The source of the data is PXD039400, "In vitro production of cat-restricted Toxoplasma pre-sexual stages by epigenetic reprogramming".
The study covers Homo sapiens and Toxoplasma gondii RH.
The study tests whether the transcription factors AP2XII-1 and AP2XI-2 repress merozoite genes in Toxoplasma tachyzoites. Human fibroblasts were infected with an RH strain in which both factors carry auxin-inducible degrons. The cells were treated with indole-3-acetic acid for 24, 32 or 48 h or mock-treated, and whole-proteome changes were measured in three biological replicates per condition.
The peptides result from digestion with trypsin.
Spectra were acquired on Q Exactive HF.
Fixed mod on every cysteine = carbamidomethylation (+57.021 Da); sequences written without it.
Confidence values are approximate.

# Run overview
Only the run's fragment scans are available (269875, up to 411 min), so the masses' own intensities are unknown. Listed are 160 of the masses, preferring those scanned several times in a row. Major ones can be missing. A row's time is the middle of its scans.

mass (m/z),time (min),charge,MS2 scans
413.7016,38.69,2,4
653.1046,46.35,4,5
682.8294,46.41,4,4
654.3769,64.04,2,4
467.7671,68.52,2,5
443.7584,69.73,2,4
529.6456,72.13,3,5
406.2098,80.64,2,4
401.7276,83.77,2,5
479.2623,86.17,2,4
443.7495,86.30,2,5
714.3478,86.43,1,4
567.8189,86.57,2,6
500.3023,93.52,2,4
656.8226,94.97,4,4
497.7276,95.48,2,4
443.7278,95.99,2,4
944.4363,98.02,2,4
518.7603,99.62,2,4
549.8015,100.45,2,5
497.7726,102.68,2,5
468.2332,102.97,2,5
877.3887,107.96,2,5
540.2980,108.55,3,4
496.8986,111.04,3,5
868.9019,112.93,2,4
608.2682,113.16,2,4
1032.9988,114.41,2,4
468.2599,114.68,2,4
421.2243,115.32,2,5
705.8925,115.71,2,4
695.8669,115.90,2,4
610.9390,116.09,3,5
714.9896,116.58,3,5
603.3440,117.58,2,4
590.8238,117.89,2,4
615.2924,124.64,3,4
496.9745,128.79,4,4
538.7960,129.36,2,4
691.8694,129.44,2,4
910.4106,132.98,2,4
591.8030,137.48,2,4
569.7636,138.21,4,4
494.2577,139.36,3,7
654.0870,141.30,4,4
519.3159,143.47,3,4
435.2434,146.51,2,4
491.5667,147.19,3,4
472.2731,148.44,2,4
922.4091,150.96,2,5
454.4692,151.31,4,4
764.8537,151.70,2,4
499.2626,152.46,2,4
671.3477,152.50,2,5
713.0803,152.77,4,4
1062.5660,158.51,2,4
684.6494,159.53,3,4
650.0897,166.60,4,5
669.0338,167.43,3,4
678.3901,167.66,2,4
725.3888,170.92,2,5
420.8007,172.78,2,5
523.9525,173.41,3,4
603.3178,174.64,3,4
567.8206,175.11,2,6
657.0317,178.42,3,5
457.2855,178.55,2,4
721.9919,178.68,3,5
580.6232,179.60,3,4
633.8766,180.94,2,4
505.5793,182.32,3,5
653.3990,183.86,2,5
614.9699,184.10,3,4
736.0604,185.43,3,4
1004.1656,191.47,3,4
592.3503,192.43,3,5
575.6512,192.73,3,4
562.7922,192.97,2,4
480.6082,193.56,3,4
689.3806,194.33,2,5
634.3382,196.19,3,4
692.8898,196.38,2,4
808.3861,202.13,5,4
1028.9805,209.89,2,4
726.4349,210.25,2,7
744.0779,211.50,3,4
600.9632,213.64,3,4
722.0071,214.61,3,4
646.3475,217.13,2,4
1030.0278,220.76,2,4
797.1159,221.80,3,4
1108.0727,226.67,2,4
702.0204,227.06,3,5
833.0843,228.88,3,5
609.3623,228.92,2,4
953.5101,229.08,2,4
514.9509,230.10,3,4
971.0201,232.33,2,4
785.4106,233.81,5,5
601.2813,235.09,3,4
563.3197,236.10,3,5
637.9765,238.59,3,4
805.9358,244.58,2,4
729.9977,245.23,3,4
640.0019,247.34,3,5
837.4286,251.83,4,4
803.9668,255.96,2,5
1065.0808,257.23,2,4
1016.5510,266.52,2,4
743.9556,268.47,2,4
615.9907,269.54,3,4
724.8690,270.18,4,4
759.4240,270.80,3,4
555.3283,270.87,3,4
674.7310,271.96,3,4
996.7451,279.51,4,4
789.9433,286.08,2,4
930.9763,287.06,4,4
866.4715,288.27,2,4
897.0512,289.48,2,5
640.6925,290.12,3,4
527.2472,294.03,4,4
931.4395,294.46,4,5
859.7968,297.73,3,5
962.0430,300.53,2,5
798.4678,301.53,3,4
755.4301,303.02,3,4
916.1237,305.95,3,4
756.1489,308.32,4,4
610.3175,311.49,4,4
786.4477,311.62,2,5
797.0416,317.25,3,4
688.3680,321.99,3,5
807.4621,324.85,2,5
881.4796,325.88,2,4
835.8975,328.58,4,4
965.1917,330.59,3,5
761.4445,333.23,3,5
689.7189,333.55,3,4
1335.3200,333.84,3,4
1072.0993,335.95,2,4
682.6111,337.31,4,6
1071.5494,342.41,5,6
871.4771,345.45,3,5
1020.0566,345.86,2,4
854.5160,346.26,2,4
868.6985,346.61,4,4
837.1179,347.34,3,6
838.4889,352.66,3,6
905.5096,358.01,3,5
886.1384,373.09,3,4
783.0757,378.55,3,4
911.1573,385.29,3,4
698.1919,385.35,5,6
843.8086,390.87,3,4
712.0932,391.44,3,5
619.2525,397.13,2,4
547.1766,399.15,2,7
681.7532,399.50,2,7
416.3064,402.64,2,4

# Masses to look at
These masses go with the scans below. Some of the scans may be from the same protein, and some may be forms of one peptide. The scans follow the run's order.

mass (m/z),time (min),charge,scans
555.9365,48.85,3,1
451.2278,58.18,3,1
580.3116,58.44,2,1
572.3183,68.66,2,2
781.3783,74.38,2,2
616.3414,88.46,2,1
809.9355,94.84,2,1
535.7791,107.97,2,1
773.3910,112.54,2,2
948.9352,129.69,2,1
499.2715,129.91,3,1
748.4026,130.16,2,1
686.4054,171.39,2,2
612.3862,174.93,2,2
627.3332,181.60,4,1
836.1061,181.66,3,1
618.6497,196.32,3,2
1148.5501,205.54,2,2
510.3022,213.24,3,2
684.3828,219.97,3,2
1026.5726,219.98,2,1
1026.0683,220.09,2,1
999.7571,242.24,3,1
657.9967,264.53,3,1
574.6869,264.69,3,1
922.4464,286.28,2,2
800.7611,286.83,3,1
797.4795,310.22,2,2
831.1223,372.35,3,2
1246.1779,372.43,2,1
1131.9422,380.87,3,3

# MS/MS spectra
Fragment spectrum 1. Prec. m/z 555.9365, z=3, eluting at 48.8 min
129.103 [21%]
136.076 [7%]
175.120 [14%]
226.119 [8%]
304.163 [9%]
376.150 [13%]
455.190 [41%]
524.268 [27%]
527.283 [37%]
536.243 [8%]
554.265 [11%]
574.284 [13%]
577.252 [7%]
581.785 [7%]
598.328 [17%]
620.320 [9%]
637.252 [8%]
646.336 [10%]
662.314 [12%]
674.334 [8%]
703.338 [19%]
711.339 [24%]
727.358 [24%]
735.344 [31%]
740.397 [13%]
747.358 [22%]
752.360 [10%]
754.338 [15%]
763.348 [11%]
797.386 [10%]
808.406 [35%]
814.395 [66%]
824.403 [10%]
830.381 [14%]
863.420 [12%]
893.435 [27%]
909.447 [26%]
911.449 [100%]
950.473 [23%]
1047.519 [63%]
Peptide: DKPYDPSKDSVMQR
Est. probability: 90%
Close rivals: none
From: Vacuolar atp synthase subunit f (TGVEG_310960, A0A125YI42, Toxoplasma gondii)
Explained peaks: y9 = 1047.519 | y6 = 735.344 | y9++ = 524.268 | y8 = 950.473 | y12-NH3++ = 703.338 | y1 = 175.120 | int(PYD) = 376.150 | y5 = 620.320 | b2-H2O = 226.119 | Imm-Y = 136.076 | y10++ = 581.785

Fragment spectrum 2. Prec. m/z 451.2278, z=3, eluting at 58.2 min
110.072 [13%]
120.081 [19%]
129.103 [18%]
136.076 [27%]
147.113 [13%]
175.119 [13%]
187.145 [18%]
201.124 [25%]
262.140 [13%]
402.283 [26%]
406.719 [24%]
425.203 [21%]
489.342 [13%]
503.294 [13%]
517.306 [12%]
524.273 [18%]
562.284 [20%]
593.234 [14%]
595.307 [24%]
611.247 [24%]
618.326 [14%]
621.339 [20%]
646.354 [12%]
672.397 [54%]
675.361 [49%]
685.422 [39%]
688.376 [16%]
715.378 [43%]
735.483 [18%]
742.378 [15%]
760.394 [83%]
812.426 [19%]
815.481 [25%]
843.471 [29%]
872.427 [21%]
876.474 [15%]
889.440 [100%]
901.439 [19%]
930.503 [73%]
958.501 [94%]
Peptide: LYWENEDVRK
Est. probability: 99%
Close rivals: none
From: Eukaryotic translation initiation factor 5B (BN1205_031600, B9QNC2, Toxoplasma gondii)
Explained peaks: y7 = 889.440 | y6 = 760.394 | Imm-Y = 136.076 | y3 = 402.283 | y1-H2O = 129.103 | y6-H2O = 742.378 | int(YWEN) = 593.234 | y1 = 147.113 | y4 = 517.306 | y5 = 646.354

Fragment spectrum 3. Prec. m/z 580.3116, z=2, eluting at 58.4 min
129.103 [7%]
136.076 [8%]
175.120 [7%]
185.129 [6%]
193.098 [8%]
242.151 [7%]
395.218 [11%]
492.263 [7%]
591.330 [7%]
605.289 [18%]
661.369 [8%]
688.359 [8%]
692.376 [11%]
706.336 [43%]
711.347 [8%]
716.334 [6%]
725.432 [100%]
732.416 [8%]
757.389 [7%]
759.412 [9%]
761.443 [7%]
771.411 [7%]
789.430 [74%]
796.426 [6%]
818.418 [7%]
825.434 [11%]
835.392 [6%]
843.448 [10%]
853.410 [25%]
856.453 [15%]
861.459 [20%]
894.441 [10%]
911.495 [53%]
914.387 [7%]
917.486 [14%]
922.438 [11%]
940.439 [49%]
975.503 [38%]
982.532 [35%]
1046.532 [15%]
Peptide: IAGEPTVM(ox)IGR
Est. probability: 99%
Close rivals: none
From: Eukaryotic translation initiation factor 5B (BN1205_031600, B9QNC2, Toxoplasma gondii)
Explained peaks: y7-CH4SO = 725.432 | y7 = 789.430 | y9-CH4SO = 911.495 | y9 = 975.503 | y10-CH4SO = 982.532 | y10 = 1046.532 | y7++ = 395.218 | y6 = 692.376 | y5 = 591.330 | y1 = 175.120 | y4 = 492.263 | b3 = 242.151 | b2 = 185.129

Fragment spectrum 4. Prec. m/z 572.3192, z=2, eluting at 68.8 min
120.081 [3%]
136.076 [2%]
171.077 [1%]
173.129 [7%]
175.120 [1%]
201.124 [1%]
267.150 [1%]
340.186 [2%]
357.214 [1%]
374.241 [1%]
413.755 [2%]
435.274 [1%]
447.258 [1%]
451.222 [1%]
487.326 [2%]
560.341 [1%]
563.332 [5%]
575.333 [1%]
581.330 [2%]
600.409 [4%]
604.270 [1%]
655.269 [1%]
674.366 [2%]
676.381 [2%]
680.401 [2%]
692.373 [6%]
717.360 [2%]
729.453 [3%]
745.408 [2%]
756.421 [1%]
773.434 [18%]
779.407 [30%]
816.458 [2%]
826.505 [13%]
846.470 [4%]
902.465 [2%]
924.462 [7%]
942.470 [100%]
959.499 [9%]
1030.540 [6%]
Relative to scan 3, the neutral mass is about 15.98 Da lighter. Recurring here: scan 3's y1. Moved by the same mass: scan 3's y5 to 575.333, y6 to 676.381, y7 to 773.434, y9 to 959.499, y10 to 1030.540.
Peptide: IAGEPTVMIGR
Est. probability: 90%
Close rivals: none
From: Eukaryotic translation initiation factor 5B (BN1205_031600, B9QNC2, Toxoplasma gondii)
Explained peaks: y9-NH3 = 942.470 | y7 = 773.434 | y9 = 959.499 | y10 = 1030.540 | y6 = 676.381 | y1 = 175.120 | y5 = 575.333
Likely also present: TVYSEQFIR [z=2] - b2 = 201.124 | y3 = 435.274 | b4 = 451.222 | y4 = 563.332 | y5 = 692.373 | y6 = 779.407

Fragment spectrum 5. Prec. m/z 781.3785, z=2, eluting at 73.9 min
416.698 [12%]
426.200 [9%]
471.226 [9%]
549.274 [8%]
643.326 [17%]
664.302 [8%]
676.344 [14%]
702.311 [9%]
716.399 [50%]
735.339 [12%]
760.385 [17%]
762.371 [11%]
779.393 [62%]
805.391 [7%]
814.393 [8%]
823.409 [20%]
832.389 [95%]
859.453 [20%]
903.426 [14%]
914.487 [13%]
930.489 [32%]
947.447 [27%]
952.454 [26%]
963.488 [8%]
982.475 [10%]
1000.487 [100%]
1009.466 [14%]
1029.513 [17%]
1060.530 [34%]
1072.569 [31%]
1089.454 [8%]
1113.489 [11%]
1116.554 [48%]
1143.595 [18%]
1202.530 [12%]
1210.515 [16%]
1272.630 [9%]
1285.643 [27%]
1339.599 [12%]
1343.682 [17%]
Peptide: AAM(ox)EAAAAVEAAAAAEK
Est. probability: 90%
Close rivals: none
From: Eukaryotic translation initiation factor 5B (BN1205_031600, B9QNC2, Toxoplasma gondii)
Explained peaks: y10 = 930.489 | y12 = 1072.569 | y9 = 859.453 | y13 = 1143.595 | y8 = 760.385 | y14 = 1272.630 | b5-CH4SO = 426.200

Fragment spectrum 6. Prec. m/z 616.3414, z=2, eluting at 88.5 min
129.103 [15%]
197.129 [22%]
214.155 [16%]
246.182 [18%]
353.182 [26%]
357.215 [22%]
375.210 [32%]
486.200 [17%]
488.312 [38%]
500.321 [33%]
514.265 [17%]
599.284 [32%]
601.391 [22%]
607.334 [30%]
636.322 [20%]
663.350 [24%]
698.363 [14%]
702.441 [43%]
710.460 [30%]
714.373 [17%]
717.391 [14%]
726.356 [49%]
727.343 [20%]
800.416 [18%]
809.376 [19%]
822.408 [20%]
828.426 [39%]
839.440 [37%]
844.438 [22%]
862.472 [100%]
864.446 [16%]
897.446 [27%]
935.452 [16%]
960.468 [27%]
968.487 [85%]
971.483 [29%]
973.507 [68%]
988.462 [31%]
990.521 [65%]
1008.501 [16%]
Peptide: QLQCTILEVK
Est. probability: 99%
Close rivals: none
From: Eukaryotic translation initiation factor 5B (BN1205_031600, B9QNC2, Toxoplasma gondii)
Explained peaks: y7 = 862.472 | b8-H2O = 968.487 | y8-NH3 = 973.507 | y8 = 990.521 | b6-H2O = 726.356 | y6 = 702.441 | y4 = 488.312 | b7-H2O = 839.440 | p-H2O++ = 607.334 | b3-NH3 = 353.182 | y3-H2O = 357.215 | y5 = 601.391 | b6-NH3 = 727.343 | y2 = 246.182 | a2 = 214.155 | y1-H2O = 129.103
Likely also present: DRLEVTNCFPLPQKK [z=3] - y4 = 500.321 | b4 = 514.265 | y6 = 710.460 | b7 = 828.426

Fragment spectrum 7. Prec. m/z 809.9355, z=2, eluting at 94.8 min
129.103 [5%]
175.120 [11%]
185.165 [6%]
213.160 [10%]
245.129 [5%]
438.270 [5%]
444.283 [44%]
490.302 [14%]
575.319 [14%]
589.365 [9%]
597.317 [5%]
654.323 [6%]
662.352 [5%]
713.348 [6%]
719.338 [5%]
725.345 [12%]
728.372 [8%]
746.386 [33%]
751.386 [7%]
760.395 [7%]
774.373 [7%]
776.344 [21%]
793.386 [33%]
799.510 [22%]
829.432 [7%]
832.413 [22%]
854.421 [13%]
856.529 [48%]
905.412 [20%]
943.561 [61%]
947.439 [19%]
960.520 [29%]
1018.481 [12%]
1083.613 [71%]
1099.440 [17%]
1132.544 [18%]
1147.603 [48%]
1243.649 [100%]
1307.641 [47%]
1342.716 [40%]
Peptide: IVVCGM(ox)SGPIVTTIR
Est. probability: 99%
Close rivals: none
From: Eukaryotic translation initiation factor 5B (BN1205_031600, B9QNC2, Toxoplasma gondii)
Explained peaks: y12-CH4SO = 1243.649 | y11-CH4SO = 1083.613 | y9 = 943.561 | y11 = 1147.603 | y8 = 856.529 | y12 = 1307.641 | y13-CH4SO = 1342.716 | y7 = 799.510 | y4 = 490.302 | y1 = 175.120 | b2 = 213.160 | y5 = 589.365 | a2 = 185.165 | y12++ = 654.323

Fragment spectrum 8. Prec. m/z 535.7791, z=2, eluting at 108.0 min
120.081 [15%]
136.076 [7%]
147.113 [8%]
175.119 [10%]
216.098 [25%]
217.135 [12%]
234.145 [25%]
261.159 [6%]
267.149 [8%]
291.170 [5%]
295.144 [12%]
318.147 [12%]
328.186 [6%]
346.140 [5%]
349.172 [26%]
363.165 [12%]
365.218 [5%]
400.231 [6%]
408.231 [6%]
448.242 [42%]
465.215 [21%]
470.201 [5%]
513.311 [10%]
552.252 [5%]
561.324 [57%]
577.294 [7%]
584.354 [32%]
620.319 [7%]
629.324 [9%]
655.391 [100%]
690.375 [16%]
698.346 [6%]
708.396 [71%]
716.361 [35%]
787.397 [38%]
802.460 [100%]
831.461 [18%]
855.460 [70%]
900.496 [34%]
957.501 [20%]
Peptide: TNFFIVDSK
Est. probability: 99%
Close rivals: none
From: Vacuolar atp synthase subunit f (TGVEG_310960, A0A125YI42, Toxoplasma gondii)
Explained peaks: y6 = 708.396 | y7 = 855.460 | y5 = 561.324 | y4 = 448.242 | y3 = 349.172 | b2 = 216.098 | y2 = 234.145 | y6-H2O = 690.375 | Imm-F = 120.081 | int(FF) = 295.144 | b3 = 363.165 | y1 = 147.113 | int(FF-CO) = 267.149 | int(FFI) = 408.231 | int(FI) = 261.159 | int(IVD) = 328.186 | b3-NH3 = 346.140

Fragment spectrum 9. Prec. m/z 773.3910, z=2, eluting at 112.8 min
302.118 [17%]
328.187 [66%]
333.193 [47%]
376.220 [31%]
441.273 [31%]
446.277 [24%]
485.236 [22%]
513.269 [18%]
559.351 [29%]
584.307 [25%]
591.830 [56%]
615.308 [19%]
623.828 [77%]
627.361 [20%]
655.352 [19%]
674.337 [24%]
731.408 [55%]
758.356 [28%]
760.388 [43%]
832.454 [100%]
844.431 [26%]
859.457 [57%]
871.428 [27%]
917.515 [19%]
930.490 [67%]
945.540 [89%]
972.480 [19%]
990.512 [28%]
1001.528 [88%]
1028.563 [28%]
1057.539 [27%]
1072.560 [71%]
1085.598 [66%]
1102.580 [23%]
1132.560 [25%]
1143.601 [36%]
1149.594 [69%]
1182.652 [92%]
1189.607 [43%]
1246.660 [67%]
Against scan 5, the neutral mass is about 15.98 Da lighter. Shared peaks include that scan's y8, y9, y10, y12 and y13.
Peptide: AAMEAAAAVEAAAAAEK
Est. probability: 90%
Close rivals: none
From: Eukaryotic translation initiation factor 5B (BN1205_031600, B9QNC2, Toxoplasma gondii)
Explained peaks: y11 = 1001.528 | y12 = 1072.560 | y10 = 930.490 | y9 = 859.457 | y8 = 760.388 | y13 = 1143.601

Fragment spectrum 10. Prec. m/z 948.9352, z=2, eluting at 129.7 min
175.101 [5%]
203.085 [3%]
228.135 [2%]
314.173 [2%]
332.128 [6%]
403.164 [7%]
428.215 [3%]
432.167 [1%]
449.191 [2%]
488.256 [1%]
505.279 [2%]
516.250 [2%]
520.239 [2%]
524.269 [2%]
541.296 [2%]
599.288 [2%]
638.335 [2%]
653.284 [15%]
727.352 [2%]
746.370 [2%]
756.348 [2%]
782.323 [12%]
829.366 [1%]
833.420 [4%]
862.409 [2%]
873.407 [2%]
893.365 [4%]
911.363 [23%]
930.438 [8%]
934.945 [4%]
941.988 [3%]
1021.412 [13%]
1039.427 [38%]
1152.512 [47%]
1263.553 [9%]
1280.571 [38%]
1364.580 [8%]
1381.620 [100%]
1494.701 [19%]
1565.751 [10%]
Peptide: AMEAITQLQEEGFNCR
Est. probability: 99%
Close rivals: none
From: Eukaryotic translation initiation factor 5B (BN1205_031600, B9QNC2, Toxoplasma gondii)
Explained peaks: y11 = 1381.620 | y9 = 1152.512 | y10 = 1280.571 | y8 = 1039.427 | y7 = 911.363 | y12 = 1494.701 | y5 = 653.284 | y8-H2O = 1021.412 | y6 = 782.323 | y13 = 1565.751 | y10-NH3 = 1263.553 | y11-NH3 = 1364.580 | b4 = 403.164 | b3 = 332.128 | y7-H2O = 893.365 | b2 = 203.085 | int(EAI) = 314.173 | y3 = 449.191 | b6-H2O = 599.288 | b7-H2O = 727.352 | b5 = 516.250 | a5 = 488.256 | y3-NH3 = 432.167

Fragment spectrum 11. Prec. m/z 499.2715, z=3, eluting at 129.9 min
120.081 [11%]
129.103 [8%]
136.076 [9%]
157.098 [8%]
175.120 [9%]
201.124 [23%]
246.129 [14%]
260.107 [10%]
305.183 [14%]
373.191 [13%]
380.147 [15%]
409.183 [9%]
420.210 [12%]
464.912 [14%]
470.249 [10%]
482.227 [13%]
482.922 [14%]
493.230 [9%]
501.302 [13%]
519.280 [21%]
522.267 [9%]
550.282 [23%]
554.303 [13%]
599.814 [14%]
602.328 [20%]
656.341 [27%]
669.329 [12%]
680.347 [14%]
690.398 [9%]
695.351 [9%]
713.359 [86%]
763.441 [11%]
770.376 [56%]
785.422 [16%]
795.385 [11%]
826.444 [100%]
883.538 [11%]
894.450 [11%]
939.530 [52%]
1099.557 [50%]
Peptide: SPIVCILGHVDTGK
Est. probability: 98%
Close rivals: none
From: Eukaryotic translation initiation factor 5B (BN1205_031600, B9QNC2, Toxoplasma gondii)
Explained peaks: y8 = 826.444 | y7 = 713.359 | y9 = 939.530 | y10 = 1099.557 | y6 = 656.341 | y10++ = 550.282 | y5 = 519.280 | y11++ = 599.814 | y3 = 305.183 | int(IVC) = 373.191 | y4 = 420.210 | int(VC) = 260.107 | y7-H2O = 695.351 | int(GHVD) = 409.183 | y1-H2O = 129.103 | a2 = 157.098

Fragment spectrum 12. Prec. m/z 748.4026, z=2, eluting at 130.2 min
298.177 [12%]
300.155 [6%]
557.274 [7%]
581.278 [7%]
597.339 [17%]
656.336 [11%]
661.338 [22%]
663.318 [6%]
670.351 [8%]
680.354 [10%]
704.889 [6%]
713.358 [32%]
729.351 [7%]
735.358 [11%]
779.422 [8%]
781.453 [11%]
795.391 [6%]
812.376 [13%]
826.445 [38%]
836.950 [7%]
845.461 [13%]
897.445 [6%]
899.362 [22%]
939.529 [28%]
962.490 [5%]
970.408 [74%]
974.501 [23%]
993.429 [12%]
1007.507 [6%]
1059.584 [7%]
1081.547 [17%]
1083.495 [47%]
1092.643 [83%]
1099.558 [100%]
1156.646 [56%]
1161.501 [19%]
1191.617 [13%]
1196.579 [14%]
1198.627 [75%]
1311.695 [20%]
The same neutral mass as scan 11, in a different charge state and at about the same time. The peaks in common include scan 11's y6, y7, y8, y9 and y10.
Peptide: SPIVCILGHVDTGK
Est. probability: 99%
Close rivals: none
From: Eukaryotic translation initiation factor 5B (BN1205_031600, B9QNC2, Toxoplasma gondii)
Explained peaks: y10 = 1099.558 | y11 = 1198.627 | y8 = 826.445 | y7 = 713.358 | y9 = 939.529 | y12 = 1311.695 | y10-H2O = 1081.547 | b11 = 1191.617 | b3 = 298.177 | y6 = 656.336 | b6 = 670.351 | b5 = 557.274 | y13++ = 704.889
Likely also present: VQM(ox)QLNDTHPTIAIPELM(ox)R [z=3] - y5 = 661.338 | y7 = 845.461 | y9 = 1059.584 | b9 = 1083.495 | y10 = 1156.646

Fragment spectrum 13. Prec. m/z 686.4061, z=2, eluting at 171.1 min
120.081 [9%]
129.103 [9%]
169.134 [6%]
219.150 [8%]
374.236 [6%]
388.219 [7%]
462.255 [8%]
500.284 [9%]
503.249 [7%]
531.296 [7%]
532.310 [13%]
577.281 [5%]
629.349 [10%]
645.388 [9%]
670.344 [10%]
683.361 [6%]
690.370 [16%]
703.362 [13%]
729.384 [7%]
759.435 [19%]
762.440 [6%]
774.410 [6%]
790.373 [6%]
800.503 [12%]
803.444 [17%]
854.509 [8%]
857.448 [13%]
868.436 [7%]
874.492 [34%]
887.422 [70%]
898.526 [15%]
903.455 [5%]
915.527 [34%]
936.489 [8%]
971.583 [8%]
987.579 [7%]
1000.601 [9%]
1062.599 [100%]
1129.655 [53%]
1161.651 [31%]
Peptide: IPVFGVNIGTVQK
Est. probability: 99%
Close rivals: none
From: Eukaryotic translation initiation factor 5B (BN1205_031600, B9QNC2, Toxoplasma gondii)
Explained peaks: y10 = 1062.599 | y9 = 915.527 | y11 = 1161.651 | y7 = 759.435 | y5 = 532.310 | Imm-F = 120.081 | y1-H2O = 129.103 | y6 = 645.388 | y3 = 374.236
Likely also present: KQDKPIM(ox)QSIALLDSLDK [z=3] - y4 = 462.255 | b4 = 500.284 | y5 = 577.281 | y6 = 690.370 | y7 = 803.444 | y8 = 874.492

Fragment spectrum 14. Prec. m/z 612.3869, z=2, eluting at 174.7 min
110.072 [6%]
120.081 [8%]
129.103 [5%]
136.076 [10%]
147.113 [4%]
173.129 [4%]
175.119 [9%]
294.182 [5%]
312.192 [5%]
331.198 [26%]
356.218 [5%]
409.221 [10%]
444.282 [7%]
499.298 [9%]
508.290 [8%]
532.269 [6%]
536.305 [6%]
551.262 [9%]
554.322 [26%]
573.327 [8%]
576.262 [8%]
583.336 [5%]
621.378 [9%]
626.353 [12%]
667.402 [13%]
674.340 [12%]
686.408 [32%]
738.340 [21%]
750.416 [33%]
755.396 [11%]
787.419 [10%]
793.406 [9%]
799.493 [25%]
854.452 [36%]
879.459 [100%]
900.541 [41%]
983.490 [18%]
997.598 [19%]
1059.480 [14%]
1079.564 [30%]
Peptide: IIPTILEIPSK
Est. probability: 99%
Close rivals: none
From: Vacuolar atp synthase subunit f (TGVEG_310960, A0A125YI42, Toxoplasma gondii)
Explained peaks: y8 = 900.541 | y6 = 686.408 | int(PTILE) = 554.322 | y3 = 331.198 | y7 = 799.493 | y9 = 997.598 | int(PTILEI) = 667.402 | y9++ = 499.298 | y5 = 573.327 | y4 = 444.282 | int(ILE) = 356.218 | int(IPT) = 312.192 | y1-H2O = 129.103 | int(IPT-H2O) = 294.182 | y1 = 147.113

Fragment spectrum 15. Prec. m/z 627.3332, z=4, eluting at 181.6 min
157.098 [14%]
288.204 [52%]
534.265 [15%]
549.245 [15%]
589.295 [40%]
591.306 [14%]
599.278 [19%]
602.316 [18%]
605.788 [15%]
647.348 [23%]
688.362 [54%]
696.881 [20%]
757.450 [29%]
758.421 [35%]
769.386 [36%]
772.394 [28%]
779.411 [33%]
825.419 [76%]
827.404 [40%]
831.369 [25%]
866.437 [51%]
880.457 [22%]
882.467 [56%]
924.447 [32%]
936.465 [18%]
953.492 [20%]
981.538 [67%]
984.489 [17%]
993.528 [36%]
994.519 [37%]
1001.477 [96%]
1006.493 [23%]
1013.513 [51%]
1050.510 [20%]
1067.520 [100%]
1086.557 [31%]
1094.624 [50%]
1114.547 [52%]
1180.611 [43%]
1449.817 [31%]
Peptide: TMTERPDIGIVLINQHVADDIR
Est. probability: 99%
Close rivals: none
From: Vacuolar atp synthase subunit f (TGVEG_310960, A0A125YI42, Toxoplasma gondii)
Explained peaks: y9 = 1067.520 | b9 = 1001.477 | y7 = 825.419 | y6 = 688.362 | y2 = 288.204 | b10 = 1114.547 | y10 = 1180.611 | y5 = 589.295 | a10 = 1086.557 | b7 = 831.369 | y11++ = 647.348 | y8 = 953.492 | y12++ = 696.881 | y9-NH3 = 1050.510 | y8-NH3 = 936.465 | y9++ = 534.265

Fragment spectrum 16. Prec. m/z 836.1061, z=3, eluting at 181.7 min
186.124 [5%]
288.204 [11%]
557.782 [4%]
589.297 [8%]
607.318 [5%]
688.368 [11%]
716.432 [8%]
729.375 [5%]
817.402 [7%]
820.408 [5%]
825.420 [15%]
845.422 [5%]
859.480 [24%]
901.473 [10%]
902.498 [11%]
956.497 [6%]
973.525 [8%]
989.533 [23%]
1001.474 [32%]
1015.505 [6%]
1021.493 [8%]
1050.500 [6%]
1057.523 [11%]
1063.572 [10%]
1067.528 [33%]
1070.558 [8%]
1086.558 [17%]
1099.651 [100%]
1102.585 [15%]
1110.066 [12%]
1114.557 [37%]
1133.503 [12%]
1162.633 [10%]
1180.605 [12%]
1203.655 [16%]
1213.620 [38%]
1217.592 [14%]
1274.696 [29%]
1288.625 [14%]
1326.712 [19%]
The same neutral mass as scan 15, at another charge and at about the same time. Recurring here: scan 15's b9, b10, y2, y5, y6, y7, y9 and y10.
Peptide: TMTERPDIGIVLINQHVADDIR
Est. probability: 90%
Close rivals: none
From: Vacuolar atp synthase subunit f (TGVEG_310960, A0A125YI42, Toxoplasma gondii)
Explained peaks: b11 = 1213.620 | b10 = 1114.557 | y9 = 1067.528 | b9 = 1001.474 | b12 = 1326.712 | a10 = 1086.558 | y7 = 825.420 | y10 = 1180.605 | b20++ = 1110.066 | y6 = 688.368 | y2 = 288.204 | b16-NH3++ = 901.473 | y5 = 589.297 | y9-NH3 = 1050.500 | b11++ = 607.318 | b10++ = 557.782

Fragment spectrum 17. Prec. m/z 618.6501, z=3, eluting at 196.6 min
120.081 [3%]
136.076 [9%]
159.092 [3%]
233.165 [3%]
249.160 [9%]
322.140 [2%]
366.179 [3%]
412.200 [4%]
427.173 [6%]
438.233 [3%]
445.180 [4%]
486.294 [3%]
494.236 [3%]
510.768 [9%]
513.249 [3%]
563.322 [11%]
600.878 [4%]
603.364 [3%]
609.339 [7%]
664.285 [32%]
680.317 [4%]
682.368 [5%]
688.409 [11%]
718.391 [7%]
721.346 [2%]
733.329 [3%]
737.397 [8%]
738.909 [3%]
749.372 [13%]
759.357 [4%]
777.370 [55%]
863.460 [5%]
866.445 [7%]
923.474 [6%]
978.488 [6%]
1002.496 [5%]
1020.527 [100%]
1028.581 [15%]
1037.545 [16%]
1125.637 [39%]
Peptide: LYGWNSIPWQHDIPK
Est. probability: 90%
Close rivals: none
From: Eukaryotic translation initiation factor 5B (BN1205_031600, B9QNC2, Toxoplasma gondii)
Explained peaks: y8 = 1020.527 | int(PWQHDI) = 777.370 | int(PWQHD) = 664.285 | a2 = 249.160 | y8++ = 510.768 | Imm-Y = 136.076 | y6 = 737.397 | y5 = 609.339 | y7 = 923.474 | int(PWQ) = 412.200 | int(HDI) = 366.179 | int(QHDI) = 494.236 | Imm-W = 159.092

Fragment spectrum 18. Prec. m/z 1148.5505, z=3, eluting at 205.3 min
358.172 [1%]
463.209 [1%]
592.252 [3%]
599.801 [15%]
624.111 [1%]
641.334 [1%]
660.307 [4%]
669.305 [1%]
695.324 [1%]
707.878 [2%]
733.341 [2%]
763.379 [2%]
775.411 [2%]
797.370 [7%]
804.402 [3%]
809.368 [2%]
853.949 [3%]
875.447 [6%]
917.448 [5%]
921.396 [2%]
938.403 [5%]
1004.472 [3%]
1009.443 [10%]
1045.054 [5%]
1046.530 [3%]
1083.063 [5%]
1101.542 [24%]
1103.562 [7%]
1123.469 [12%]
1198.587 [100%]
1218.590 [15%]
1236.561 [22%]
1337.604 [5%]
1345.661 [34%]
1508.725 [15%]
Peptide: HTNVQDNEAGGITQQIGATYFPPEALVEQCR
Est. probability: 99%
Close rivals: none
From: Eukaryotic translation initiation factor 5B (BN1205_031600, B9QNC2, Toxoplasma gondii)
Explained peaks: y10 = 1198.587 | y11 = 1345.661 | y9 = 1101.542 | b12 = 1236.561 | y12 = 1508.725 | y10++ = 599.801 | b11 = 1123.469 | b9 = 1009.443 | b15++ = 797.370 | y7 = 875.447 | b8 = 938.403 | b13 = 1337.604 | y16-NH3++ = 917.448 | b13-H2O++ = 660.307 | y8 = 1004.472 | y6 = 804.402 | y4 = 592.252 | b14++ = 733.341 | b7 = 809.368 | y3 = 463.209 | b6 = 695.324 | b13++ = 669.305 | int(TQQ) = 358.172

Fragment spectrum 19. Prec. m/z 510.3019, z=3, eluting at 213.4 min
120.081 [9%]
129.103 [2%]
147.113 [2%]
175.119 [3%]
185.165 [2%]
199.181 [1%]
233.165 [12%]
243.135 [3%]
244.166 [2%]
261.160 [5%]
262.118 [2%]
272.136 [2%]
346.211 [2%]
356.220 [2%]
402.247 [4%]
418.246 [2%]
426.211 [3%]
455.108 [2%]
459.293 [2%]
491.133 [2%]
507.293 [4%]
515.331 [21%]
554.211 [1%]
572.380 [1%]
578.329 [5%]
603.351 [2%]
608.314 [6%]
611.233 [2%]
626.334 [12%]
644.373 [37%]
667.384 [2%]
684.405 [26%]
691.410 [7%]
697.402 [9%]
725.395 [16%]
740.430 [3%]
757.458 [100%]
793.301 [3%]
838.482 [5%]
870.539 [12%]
Peptide: GRPDLSVILAFNVK
Est. probability: 99%
Close rivals: none
From: Eukaryotic translation initiation factor 5B (BN1205_031600, B9QNC2, Toxoplasma gondii)
Explained peaks: b7 = 725.395 | b6 = 626.334 | Imm-F = 120.081 | a7 = 697.402 | y6 = 691.410 | b6-H2O = 608.314 | b8 = 838.482 | y5 = 578.329 | y4 = 507.293 | b4 = 426.211 | y1 = 147.113 | y1-H2O = 129.103 | y6++ = 346.211

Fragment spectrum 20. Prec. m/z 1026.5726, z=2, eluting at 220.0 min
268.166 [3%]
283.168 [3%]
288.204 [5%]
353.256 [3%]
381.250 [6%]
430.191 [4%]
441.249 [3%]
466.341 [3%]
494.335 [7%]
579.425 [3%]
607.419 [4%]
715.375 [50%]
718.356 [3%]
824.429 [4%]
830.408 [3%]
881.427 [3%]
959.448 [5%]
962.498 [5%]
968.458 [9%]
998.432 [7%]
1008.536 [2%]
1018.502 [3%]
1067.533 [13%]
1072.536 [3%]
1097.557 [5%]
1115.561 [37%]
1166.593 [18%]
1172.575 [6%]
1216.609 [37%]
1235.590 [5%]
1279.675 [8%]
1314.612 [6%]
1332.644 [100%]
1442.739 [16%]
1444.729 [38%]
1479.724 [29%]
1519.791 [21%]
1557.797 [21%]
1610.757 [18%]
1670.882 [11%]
Peptide: LPGLLIIDTPGHSSFTNLR with an M+1 precursor
Est. probability: 99%
Close rivals: none
From: Eukaryotic translation initiation factor 5B (BN1205_031600, B9QNC2, Toxoplasma gondii)
Explained peaks: y13 = 1444.729 | y10 = 1115.561 | y11 = 1216.609 | y14 = 1557.797 | y15 = 1670.882 | b5 = 494.335 | b4 = 381.250 | y12-NH3 = 1314.612 | y2 = 288.204 | y10-H2O = 1097.557 | b6 = 607.419 | y7 = 824.429 | y9 = 1018.502 | a5 = 466.341 | a4 = 353.256 | b3 = 268.166 | a6 = 579.425

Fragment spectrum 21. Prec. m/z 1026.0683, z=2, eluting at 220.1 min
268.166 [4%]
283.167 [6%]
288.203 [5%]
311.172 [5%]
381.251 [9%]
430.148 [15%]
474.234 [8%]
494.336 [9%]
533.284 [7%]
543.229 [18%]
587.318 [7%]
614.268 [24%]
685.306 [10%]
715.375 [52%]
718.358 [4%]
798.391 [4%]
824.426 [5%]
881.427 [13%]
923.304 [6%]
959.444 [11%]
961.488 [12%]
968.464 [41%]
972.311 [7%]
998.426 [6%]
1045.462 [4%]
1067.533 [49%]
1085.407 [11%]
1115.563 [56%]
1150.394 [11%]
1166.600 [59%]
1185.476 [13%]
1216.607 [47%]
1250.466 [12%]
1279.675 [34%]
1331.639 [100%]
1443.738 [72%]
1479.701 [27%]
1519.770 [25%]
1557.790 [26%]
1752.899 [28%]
Peptide: LPGLLIIDTPGHSSFTNLR
Est. probability: 99%
Close rivals: none
From: Eukaryotic translation initiation factor 5B (BN1205_031600, B9QNC2, Toxoplasma gondii)
Explained peaks: y12 = 1331.639 | y10 = 1115.563 | y11 = 1216.607 | y8 = 961.488 | b4 = 381.251 | b5 = 494.336 | y2 = 288.203 | y7 = 824.426 | b3 = 268.166
Likely also present: ILAPGGVYIVVSYGQPNFR [z=2] - y4 = 533.284 | y7 = 881.427 | y8 = 968.464 | y9 = 1067.533 | y10 = 1166.600 | y11 = 1279.675 | y16 = 1752.899

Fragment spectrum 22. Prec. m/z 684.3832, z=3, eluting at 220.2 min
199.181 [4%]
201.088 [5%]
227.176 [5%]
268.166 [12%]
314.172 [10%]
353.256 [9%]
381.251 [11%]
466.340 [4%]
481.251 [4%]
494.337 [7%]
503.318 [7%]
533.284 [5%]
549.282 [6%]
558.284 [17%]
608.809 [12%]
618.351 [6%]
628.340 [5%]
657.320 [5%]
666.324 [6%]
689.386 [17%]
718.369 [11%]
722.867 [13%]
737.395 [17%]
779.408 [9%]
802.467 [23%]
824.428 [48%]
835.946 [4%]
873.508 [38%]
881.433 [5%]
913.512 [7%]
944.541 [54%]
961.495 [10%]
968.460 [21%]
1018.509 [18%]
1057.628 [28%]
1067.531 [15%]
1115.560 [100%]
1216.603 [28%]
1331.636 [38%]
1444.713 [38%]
Same neutral mass as scan 21, in a different charge state and at about the same time. The peaks in common include that scan's b3, b4, b5, y7, y8, y10, y11 and y12.
Peptide: LPGLLIIDTPGHSSFTNLR
Est. probability: 99%
Close rivals: none
From: Eukaryotic translation initiation factor 5B (BN1205_031600, B9QNC2, Toxoplasma gondii)
Explained peaks: y10 = 1115.560 | y7 = 824.428 | y13 = 1444.713 | y12 = 1331.636 | y11 = 1216.603 | y9 = 1018.509 | y10++ = 558.284 | y6 = 737.395 | y13++ = 722.867 | b3 = 268.166 | y11++ = 608.809 | b4 = 381.251 | y8 = 961.495 | a4 = 353.256 | y14++ = 779.408 | b5 = 494.337 | y10-H2O++ = 549.282 | y12++ = 666.324 | int(LL) = 227.176 | y12-H2O++ = 657.320 | y8++ = 481.251 | int(LL-CO) = 199.181 | a5 = 466.340 | y15++ = 835.946

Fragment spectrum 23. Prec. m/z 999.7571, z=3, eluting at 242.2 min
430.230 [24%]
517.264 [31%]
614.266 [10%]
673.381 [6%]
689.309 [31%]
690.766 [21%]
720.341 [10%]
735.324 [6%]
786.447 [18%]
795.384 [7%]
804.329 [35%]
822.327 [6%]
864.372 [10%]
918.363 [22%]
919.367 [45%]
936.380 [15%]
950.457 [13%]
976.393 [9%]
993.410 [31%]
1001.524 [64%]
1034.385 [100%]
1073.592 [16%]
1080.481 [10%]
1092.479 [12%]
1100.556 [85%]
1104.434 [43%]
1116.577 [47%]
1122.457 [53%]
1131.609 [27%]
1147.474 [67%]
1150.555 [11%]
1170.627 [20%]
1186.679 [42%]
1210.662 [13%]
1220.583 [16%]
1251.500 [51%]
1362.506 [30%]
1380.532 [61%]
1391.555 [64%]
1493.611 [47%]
Peptide: EEEPAHENWEELLDELDDDGDSPDAK
Est. probability: 99%
Close rivals: none
From: Eukaryotic translation initiation factor 5B (BN1205_031600, B9QNC2, Toxoplasma gondii)
Explained peaks: y10 = 1034.385 | y11 = 1147.474 | y13 = 1391.555 | b11 = 1380.532 | b9 = 1122.457 | b10 = 1251.500 | b12 = 1493.611 | y9 = 919.367 | b9-H2O = 1104.434 | y8 = 804.329 | y7 = 689.309 | y5 = 517.264 | b11-H2O = 1362.506 | y4 = 430.230 | b8-H2O = 918.363 | b11++ = 690.766 | b8 = 936.380 | y6-H2O = 614.266 | b7 = 822.327 | int(PAHENW) = 735.324

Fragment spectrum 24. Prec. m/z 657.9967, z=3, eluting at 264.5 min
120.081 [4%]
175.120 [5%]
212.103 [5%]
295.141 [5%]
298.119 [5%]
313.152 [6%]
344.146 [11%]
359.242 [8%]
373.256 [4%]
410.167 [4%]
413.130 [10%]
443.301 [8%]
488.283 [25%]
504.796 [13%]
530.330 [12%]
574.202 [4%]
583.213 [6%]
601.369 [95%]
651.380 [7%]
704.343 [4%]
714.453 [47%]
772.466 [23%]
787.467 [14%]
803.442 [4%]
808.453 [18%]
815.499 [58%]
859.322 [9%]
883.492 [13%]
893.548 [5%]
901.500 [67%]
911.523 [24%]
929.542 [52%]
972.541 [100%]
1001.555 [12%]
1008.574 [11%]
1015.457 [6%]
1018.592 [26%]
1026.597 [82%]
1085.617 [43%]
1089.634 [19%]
Peptide: EADDLDDLLAELESPAKK
Est. probability: 90%
Close rivals: none
From: Eukaryotic translation initiation factor 5B (BN1205_031600, B9QNC2, Toxoplasma gondii)
Explained peaks: y9 = 972.541 | y8 = 901.500 | y10 = 1085.617 | y7 = 772.466 | y8-H2O = 883.492 | y5 = 530.330 | int(DDL) = 344.146 | b4-H2O = 413.130 | y4 = 443.301

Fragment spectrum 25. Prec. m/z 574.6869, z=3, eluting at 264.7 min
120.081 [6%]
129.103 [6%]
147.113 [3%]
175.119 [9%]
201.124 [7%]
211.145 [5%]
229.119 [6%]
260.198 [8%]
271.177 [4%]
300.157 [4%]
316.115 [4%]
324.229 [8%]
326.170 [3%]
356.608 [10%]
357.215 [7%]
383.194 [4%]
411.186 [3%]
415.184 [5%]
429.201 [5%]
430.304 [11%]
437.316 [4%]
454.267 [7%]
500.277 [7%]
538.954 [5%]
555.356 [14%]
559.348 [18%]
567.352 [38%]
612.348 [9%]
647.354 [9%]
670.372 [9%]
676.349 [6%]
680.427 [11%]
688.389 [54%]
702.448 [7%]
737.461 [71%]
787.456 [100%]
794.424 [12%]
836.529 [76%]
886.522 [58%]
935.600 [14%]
Peptide: KDPLILGVVVEEGILK
Est. probability: 99%
Close rivals: none
From: Eukaryotic translation initiation factor 5B (BN1205_031600, B9QNC2, Toxoplasma gondii)
Explained peaks: y7 = 787.456 | b8 = 836.529 | b7 = 737.461 | y8 = 886.522 | y6 = 688.389 | b5 = 567.352 | y5 = 559.348 | b9 = 935.600 | y4 = 430.304 | y6-H2O = 670.372 | y2 = 260.198 | int(PLI) = 324.229 | int(VE-CO) = 201.124 | b4 = 454.267 | y1-H2O = 129.103 | int(VE) = 229.119 | int(PL) = 211.145 | int(VEEG) = 415.184 | int(EEGI) = 429.201 | int(PLIL) = 437.316 | int(EEG) = 316.115 | int(EGI) = 300.157 | y1 = 147.113 | int(DPL) = 326.170

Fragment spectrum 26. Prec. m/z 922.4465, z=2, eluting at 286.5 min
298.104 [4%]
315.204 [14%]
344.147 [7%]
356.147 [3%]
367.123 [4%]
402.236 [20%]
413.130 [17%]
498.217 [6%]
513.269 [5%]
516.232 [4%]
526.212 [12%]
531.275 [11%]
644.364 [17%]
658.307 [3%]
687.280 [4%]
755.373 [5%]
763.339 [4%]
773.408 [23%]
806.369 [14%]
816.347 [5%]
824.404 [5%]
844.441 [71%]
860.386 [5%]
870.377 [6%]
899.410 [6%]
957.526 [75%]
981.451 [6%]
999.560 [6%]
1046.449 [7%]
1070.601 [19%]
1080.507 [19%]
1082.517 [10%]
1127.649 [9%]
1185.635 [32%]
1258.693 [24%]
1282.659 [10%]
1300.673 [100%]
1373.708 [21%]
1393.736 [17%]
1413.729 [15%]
Relative to scan 24, the neutral mass is about 128.09 Da lighter. Moved by the same mass: that scan's y4 to 315.204 (y3 here), y5 to 402.236 (y4 here), y7 to 644.364 (y6 here), y8 to 773.408 (y7 here), y9 to 844.441 (y8 here).
Peptide: EADDLDDLLAELESPAK
Est. probability: 99%
Close rivals: none
From: Eukaryotic translation initiation factor 5B (BN1205_031600, B9QNC2, Toxoplasma gondii)
Explained peaks: y12 = 1300.673 | y9 = 957.526 | y8 = 844.441 | y11 = 1185.635 | y7 = 773.408 | y4 = 402.236 | y10 = 1070.601 | y6 = 644.364 | b4-H2O = 413.130 | y13 = 1413.729 | y3 = 315.204 | b5-H2O = 526.212 | y5 = 531.275 | y12-H2O = 1282.659 | int(DDL) = 344.147 | y5-H2O = 513.269 | b3-H2O = 298.104

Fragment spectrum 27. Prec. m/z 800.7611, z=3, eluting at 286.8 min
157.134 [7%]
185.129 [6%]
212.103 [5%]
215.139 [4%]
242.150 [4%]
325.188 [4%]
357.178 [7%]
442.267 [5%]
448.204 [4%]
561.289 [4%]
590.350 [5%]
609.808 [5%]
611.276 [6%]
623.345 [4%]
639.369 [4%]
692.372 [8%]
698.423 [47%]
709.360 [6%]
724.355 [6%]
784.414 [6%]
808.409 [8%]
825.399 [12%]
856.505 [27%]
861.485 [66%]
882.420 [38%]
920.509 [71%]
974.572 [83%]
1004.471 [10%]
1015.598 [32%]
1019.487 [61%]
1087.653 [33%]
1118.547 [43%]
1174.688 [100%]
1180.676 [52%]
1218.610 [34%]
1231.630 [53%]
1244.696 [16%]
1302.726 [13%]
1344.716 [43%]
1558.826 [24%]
Peptide: AIDGLGTTIDVILVHGTLYEGDK
Est. probability: 99%
Close rivals: none
From: Eukaryotic translation initiation factor 5B (BN1205_031600, B9QNC2, Toxoplasma gondii)
Explained peaks: y9 = 1019.487 | y11 = 1231.630 | y10 = 1118.547 | y12 = 1344.716 | y8 = 882.420 | y14 = 1558.826 | y7 = 825.399 | a2 = 157.134 | b4 = 357.178 | y6 = 724.355 | b2 = 185.129 | y4 = 448.204
Likely also present: LAIQSLLYPIDVVR [z=2] - y6 = 698.423 | y7 = 861.485 | y8 = 974.572 | y9 = 1087.653 | y10 = 1174.688

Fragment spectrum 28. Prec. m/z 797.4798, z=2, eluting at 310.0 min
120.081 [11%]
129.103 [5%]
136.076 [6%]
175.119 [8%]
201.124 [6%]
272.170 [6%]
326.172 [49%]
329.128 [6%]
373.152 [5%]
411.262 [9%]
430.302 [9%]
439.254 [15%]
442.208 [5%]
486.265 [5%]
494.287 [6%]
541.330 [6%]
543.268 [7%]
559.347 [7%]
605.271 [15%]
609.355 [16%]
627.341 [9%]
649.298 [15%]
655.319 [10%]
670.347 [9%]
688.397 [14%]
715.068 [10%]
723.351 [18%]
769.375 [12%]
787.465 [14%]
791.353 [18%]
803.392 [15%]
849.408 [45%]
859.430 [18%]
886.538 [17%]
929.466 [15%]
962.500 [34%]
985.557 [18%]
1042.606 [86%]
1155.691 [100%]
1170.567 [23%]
Compared with scan 25, this peptide measures about 128.09 Da lighter. Recurring here: that scan's y4, y5, y6, y7 and y8. Shifted by that mass: that scan's b4 to 326.172 (b3 here), b5 to 439.254 (b4 here), b7 to 609.355 (b6 here).
Peptide: DPLILGVVVEEGILK
Est. probability: 99%
Close rivals: none
From: Eukaryotic translation initiation factor 5B (BN1205_031600, B9QNC2, Toxoplasma gondii)
Explained peaks: y11 = 1155.691 | y10 = 1042.606 | b3 = 326.172 | y8 = 886.538 | b6 = 609.355 | b4 = 439.254 | y7 = 787.465 | y6 = 688.397 | a4 = 411.262 | y4 = 430.302 | y5 = 559.347 | y5-H2O = 541.330 | y1-H2O = 129.103

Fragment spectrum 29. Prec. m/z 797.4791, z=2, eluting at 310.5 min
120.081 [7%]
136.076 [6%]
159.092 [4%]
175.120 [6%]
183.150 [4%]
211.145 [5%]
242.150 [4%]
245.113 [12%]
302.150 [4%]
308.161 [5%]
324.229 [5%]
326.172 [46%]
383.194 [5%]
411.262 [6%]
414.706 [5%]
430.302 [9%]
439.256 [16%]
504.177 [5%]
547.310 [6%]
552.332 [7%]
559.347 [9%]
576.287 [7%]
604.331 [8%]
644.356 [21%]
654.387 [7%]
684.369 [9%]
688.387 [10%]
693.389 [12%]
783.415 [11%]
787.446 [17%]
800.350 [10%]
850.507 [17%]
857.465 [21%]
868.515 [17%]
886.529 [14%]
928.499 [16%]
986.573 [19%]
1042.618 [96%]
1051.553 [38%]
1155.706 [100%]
The same precursor as scan 28. Shared peaks include scan 28's b4, y4, y5, y6, y7, y8, y10 and y11.
Peptide: DPLILGVVVEEGILK
Est. probability: 99%
Close rivals: none
From: Eukaryotic translation initiation factor 5B (BN1205_031600, B9QNC2, Toxoplasma gondii)
Explained peaks: y11 = 1155.706 | y10 = 1042.618 | b3 = 326.172 | y7 = 787.446 | y8-H2O = 868.515 | b4 = 439.256 | y8 = 886.529 | y6 = 688.387 | y5 = 559.347 | y4 = 430.302 | b5 = 552.332 | a4 = 411.262 | int(PLI) = 324.229 | int(PL) = 211.145 | b3-H2O = 308.161 | int(PL-CO) = 183.150

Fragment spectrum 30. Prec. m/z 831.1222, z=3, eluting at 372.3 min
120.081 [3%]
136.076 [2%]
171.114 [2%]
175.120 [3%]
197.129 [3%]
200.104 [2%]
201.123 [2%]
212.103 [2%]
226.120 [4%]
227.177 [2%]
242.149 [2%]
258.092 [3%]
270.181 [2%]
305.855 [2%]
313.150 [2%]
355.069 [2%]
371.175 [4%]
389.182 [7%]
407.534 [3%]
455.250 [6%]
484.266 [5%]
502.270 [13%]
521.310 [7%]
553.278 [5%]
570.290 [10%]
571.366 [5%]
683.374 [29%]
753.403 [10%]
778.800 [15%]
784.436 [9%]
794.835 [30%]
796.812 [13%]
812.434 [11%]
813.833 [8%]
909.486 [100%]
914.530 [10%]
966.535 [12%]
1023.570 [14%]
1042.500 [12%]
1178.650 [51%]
Peptide: AVAQEAIFPCILGVLPQYIFNK
Est. probability: 90%
Close rivals: none
From: Eukaryotic translation initiation factor 5B (BN1205_031600, B9QNC2, Toxoplasma gondii)
Explained peaks: y7 = 909.486 | y10 = 1178.650 | b7 = 683.374 | int(LPQY) = 502.270 | y6 = 812.434 | b6 = 570.290 | y4 = 521.310 | int(PQY) = 389.182 | y7++ = 455.250 | int(PCI) = 371.175 | int(PQ) = 226.120 | Imm-F = 120.081 | int(PC) = 258.092 | Imm-Y = 136.076 | b3 = 242.149 | int(AQ) = 200.104 | int(IL) = 227.177 | int(LGV) = 270.181 | b2 = 171.114

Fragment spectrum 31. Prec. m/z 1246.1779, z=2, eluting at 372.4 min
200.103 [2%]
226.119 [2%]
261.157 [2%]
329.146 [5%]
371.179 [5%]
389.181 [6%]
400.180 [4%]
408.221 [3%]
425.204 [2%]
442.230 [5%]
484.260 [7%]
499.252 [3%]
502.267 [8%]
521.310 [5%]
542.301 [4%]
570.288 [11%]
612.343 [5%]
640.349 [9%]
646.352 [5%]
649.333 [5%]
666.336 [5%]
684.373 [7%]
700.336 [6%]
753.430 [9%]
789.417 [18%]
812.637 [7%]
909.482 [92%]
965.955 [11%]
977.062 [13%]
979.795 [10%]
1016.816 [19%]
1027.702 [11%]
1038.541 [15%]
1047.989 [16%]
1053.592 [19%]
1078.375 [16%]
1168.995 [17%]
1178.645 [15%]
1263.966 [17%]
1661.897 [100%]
The same neutral mass as scan 30, at another charge and at about the same time. Recurring here: that scan's b6, y4, y7 and y10.
Peptide: AVAQEAIFPCILGVLPQYIFNK
Est. probability: 90%
Close rivals: none
From: Eukaryotic translation initiation factor 5B (BN1205_031600, B9QNC2, Toxoplasma gondii)
Explained peaks: y14 = 1661.897 | y7 = 909.482 | y10 = 1178.645 | b6 = 570.288 | int(PCILGV) = 640.349 | int(LPQY) = 502.267 | y5 = 684.373 | int(PCIL) = 484.260 | int(PQY) = 389.181 | int(AQE) = 329.146 | b7-NH3 = 666.336 | int(QEAI) = 442.230 | int(PQYIF) = 649.333 | y4 = 521.310 | int(AQEA) = 400.180 | b5 = 499.252 | y3 = 408.221 | int(AQ) = 200.103 | y2 = 261.157 | int(PQ) = 226.119

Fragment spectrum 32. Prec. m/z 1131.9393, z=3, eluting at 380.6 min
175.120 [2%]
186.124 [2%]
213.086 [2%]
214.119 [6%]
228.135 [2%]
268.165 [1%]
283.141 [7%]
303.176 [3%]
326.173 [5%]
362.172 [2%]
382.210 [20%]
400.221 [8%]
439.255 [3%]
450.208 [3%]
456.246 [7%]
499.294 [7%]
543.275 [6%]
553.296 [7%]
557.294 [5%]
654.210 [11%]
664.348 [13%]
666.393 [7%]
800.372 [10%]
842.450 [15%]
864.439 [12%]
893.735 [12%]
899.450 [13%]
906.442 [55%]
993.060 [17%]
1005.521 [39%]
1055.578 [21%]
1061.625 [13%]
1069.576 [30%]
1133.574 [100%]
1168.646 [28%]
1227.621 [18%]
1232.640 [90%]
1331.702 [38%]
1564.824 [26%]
Peptide: NVSVVPTSAVTGEGVPDLLNLVVQVNQTLM(ox)QR
Est. probability: 90%
Close rivals: none
From: Eukaryotic translation initiation factor 5B (BN1205_031600, B9QNC2, Toxoplasma gondii)
Explained peaks: y9 = 1133.574 | y10 = 1232.640 | y7 = 906.442 | y8 = 1005.521 | y11 = 1331.702 | y9-CH4SO = 1069.576 | y10-CH4SO = 1168.646 | b11 = 1055.578 | b4-H2O = 382.210 | y7-CH4SO = 842.450 | y5 = 664.348 | b4 = 400.221 | int(PDLLN) = 553.296 | b5 = 499.294 | b3-H2O = 283.141 | int(DLLN) = 456.246 | b2 = 214.119 | int(PDL) = 326.173 | int(PTSAVT) = 557.294 | y3 = 450.208 | int(PDLL) = 439.255 | y2 = 303.176 | int(TLM(ox)) = 362.172 | a2 = 186.124 | int(LN) = 228.135 | int(PD) = 213.086 | y1 = 175.120

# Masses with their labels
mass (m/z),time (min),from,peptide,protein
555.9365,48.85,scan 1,DKPYDPSKDSVMQR,Vacuolar atp synthase subunit f (A0A125YI42)
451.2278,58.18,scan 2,LYWENEDVRK,Eukaryotic translation initiation factor 5B (B9QNC2)
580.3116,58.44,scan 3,IAGEPTVM(ox)IGR,Eukaryotic translation initiation factor 5B (B9QNC2)
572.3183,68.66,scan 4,IAGEPTVMIGR,Eukaryotic translation initiation factor 5B (B9QNC2)
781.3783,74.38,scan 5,AAM(ox)EAAAAVEAAAAAEK,Eukaryotic translation initiation factor 5B (B9QNC2)
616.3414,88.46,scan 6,QLQCTILEVK,Eukaryotic translation initiation factor 5B (B9QNC2)
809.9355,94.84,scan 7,IVVCGM(ox)SGPIVTTIR,Eukaryotic translation initiation factor 5B (B9QNC2)
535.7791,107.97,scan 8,TNFFIVDSK,Vacuolar atp synthase subunit f (A0A125YI42)
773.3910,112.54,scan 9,AAMEAAAAVEAAAAAEK,Eukaryotic translation initiation factor 5B (B9QNC2)
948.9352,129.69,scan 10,AMEAITQLQEEGFNCR,Eukaryotic translation initiation factor 5B (B9QNC2)
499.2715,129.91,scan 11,SPIVCILGHVDTGK,Eukaryotic translation initiation factor 5B (B9QNC2)
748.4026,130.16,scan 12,SPIVCILGHVDTGK,Eukaryotic translation initiation factor 5B (B9QNC2)
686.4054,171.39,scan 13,IPVFGVNIGTVQK,Eukaryotic translation initiation factor 5B (B9QNC2)
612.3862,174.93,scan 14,IIPTILEIPSK,Vacuolar atp synthase subunit f (A0A125YI42)
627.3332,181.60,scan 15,TMTERPDIGIVLINQHVADDIR,Vacuolar atp synthase subunit f (A0A125YI42)
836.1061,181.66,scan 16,TMTERPDIGIVLINQHVADDIR,Vacuolar atp synthase subunit f (A0A125YI42)
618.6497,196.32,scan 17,LYGWNSIPWQHDIPK,Eukaryotic translation initiation factor 5B (B9QNC2)
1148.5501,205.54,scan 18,HTNVQDNEAGGITQQIGATYFPPEALVEQCR,Eukaryotic translation initiation factor 5B (B9QNC2)
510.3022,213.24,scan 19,GRPDLSVILAFNVK,Eukaryotic translation initiation factor 5B (B9QNC2)
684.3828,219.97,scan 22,LPGLLIIDTPGHSSFTNLR,Eukaryotic translation initiation factor 5B (B9QNC2)
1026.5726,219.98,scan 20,LPGLLIIDTPGHSSFTNLR with an M+1 precursor,Eukaryotic translation initiation factor 5B (B9QNC2)
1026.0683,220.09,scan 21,LPGLLIIDTPGHSSFTNLR,Eukaryotic translation initiation factor 5B (B9QNC2)
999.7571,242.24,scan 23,EEEPAHENWEELLDELDDDGDSPDAK,Eukaryotic translation initiation factor 5B (B9QNC2)
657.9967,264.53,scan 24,EADDLDDLLAELESPAKK,Eukaryotic translation initiation factor 5B (B9QNC2)
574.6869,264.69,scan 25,KDPLILGVVVEEGILK,Eukaryotic translation initiation factor 5B (B9QNC2)
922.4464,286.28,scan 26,EADDLDDLLAELESPAK,Eukaryotic translation initiation factor 5B (B9QNC2)
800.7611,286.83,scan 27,AIDGLGTTIDVILVHGTLYEGDK,Eukaryotic translation initiation factor 5B (B9QNC2)
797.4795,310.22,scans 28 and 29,DPLILGVVVEEGILK,Eukaryotic translation initiation factor 5B (B9QNC2)
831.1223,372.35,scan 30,AVAQEAIFPCILGVLPQYIFNK,Eukaryotic translation initiation factor 5B (B9QNC2)
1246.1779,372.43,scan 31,AVAQEAIFPCILGVLPQYIFNK,Eukaryotic translation initiation factor 5B (B9QNC2)
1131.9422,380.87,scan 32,NVSVVPTSAVTGEGVPDLLNLVVQVNQTLM(ox)QR,Eukaryotic translation initiation factor 5B (B9QNC2)

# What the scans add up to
- Scans 1, 8, 14, 15 and 16: 4 peptides of Vacuolar atp synthase subunit f (TGVEG_310960, A0A125YI42, Toxoplasma gondii). These scans cover residues 109-117, 129-150 and 159-183 of its 195 residues.
- Scans 2, 3, 4, 5, 6, 7, 9, 10, 11, 12, 13, 17, 18, 19, 20, 21, 22, 23, 24, 25, 26, 27, 28, 29, 30, 31 and 32: 20 peptides of Eukaryotic translation initiation factor 5B (BN1205_031600, B9QNC2, Toxoplasma gondii). These scans cover residues 219-236, 463-488, 511-527, 545-558, 567-597, 606-624, 672-686, 703-760, 777-824, 925-937, 950-963, 1006-1043 and 1084-1094 of its 1140 residues.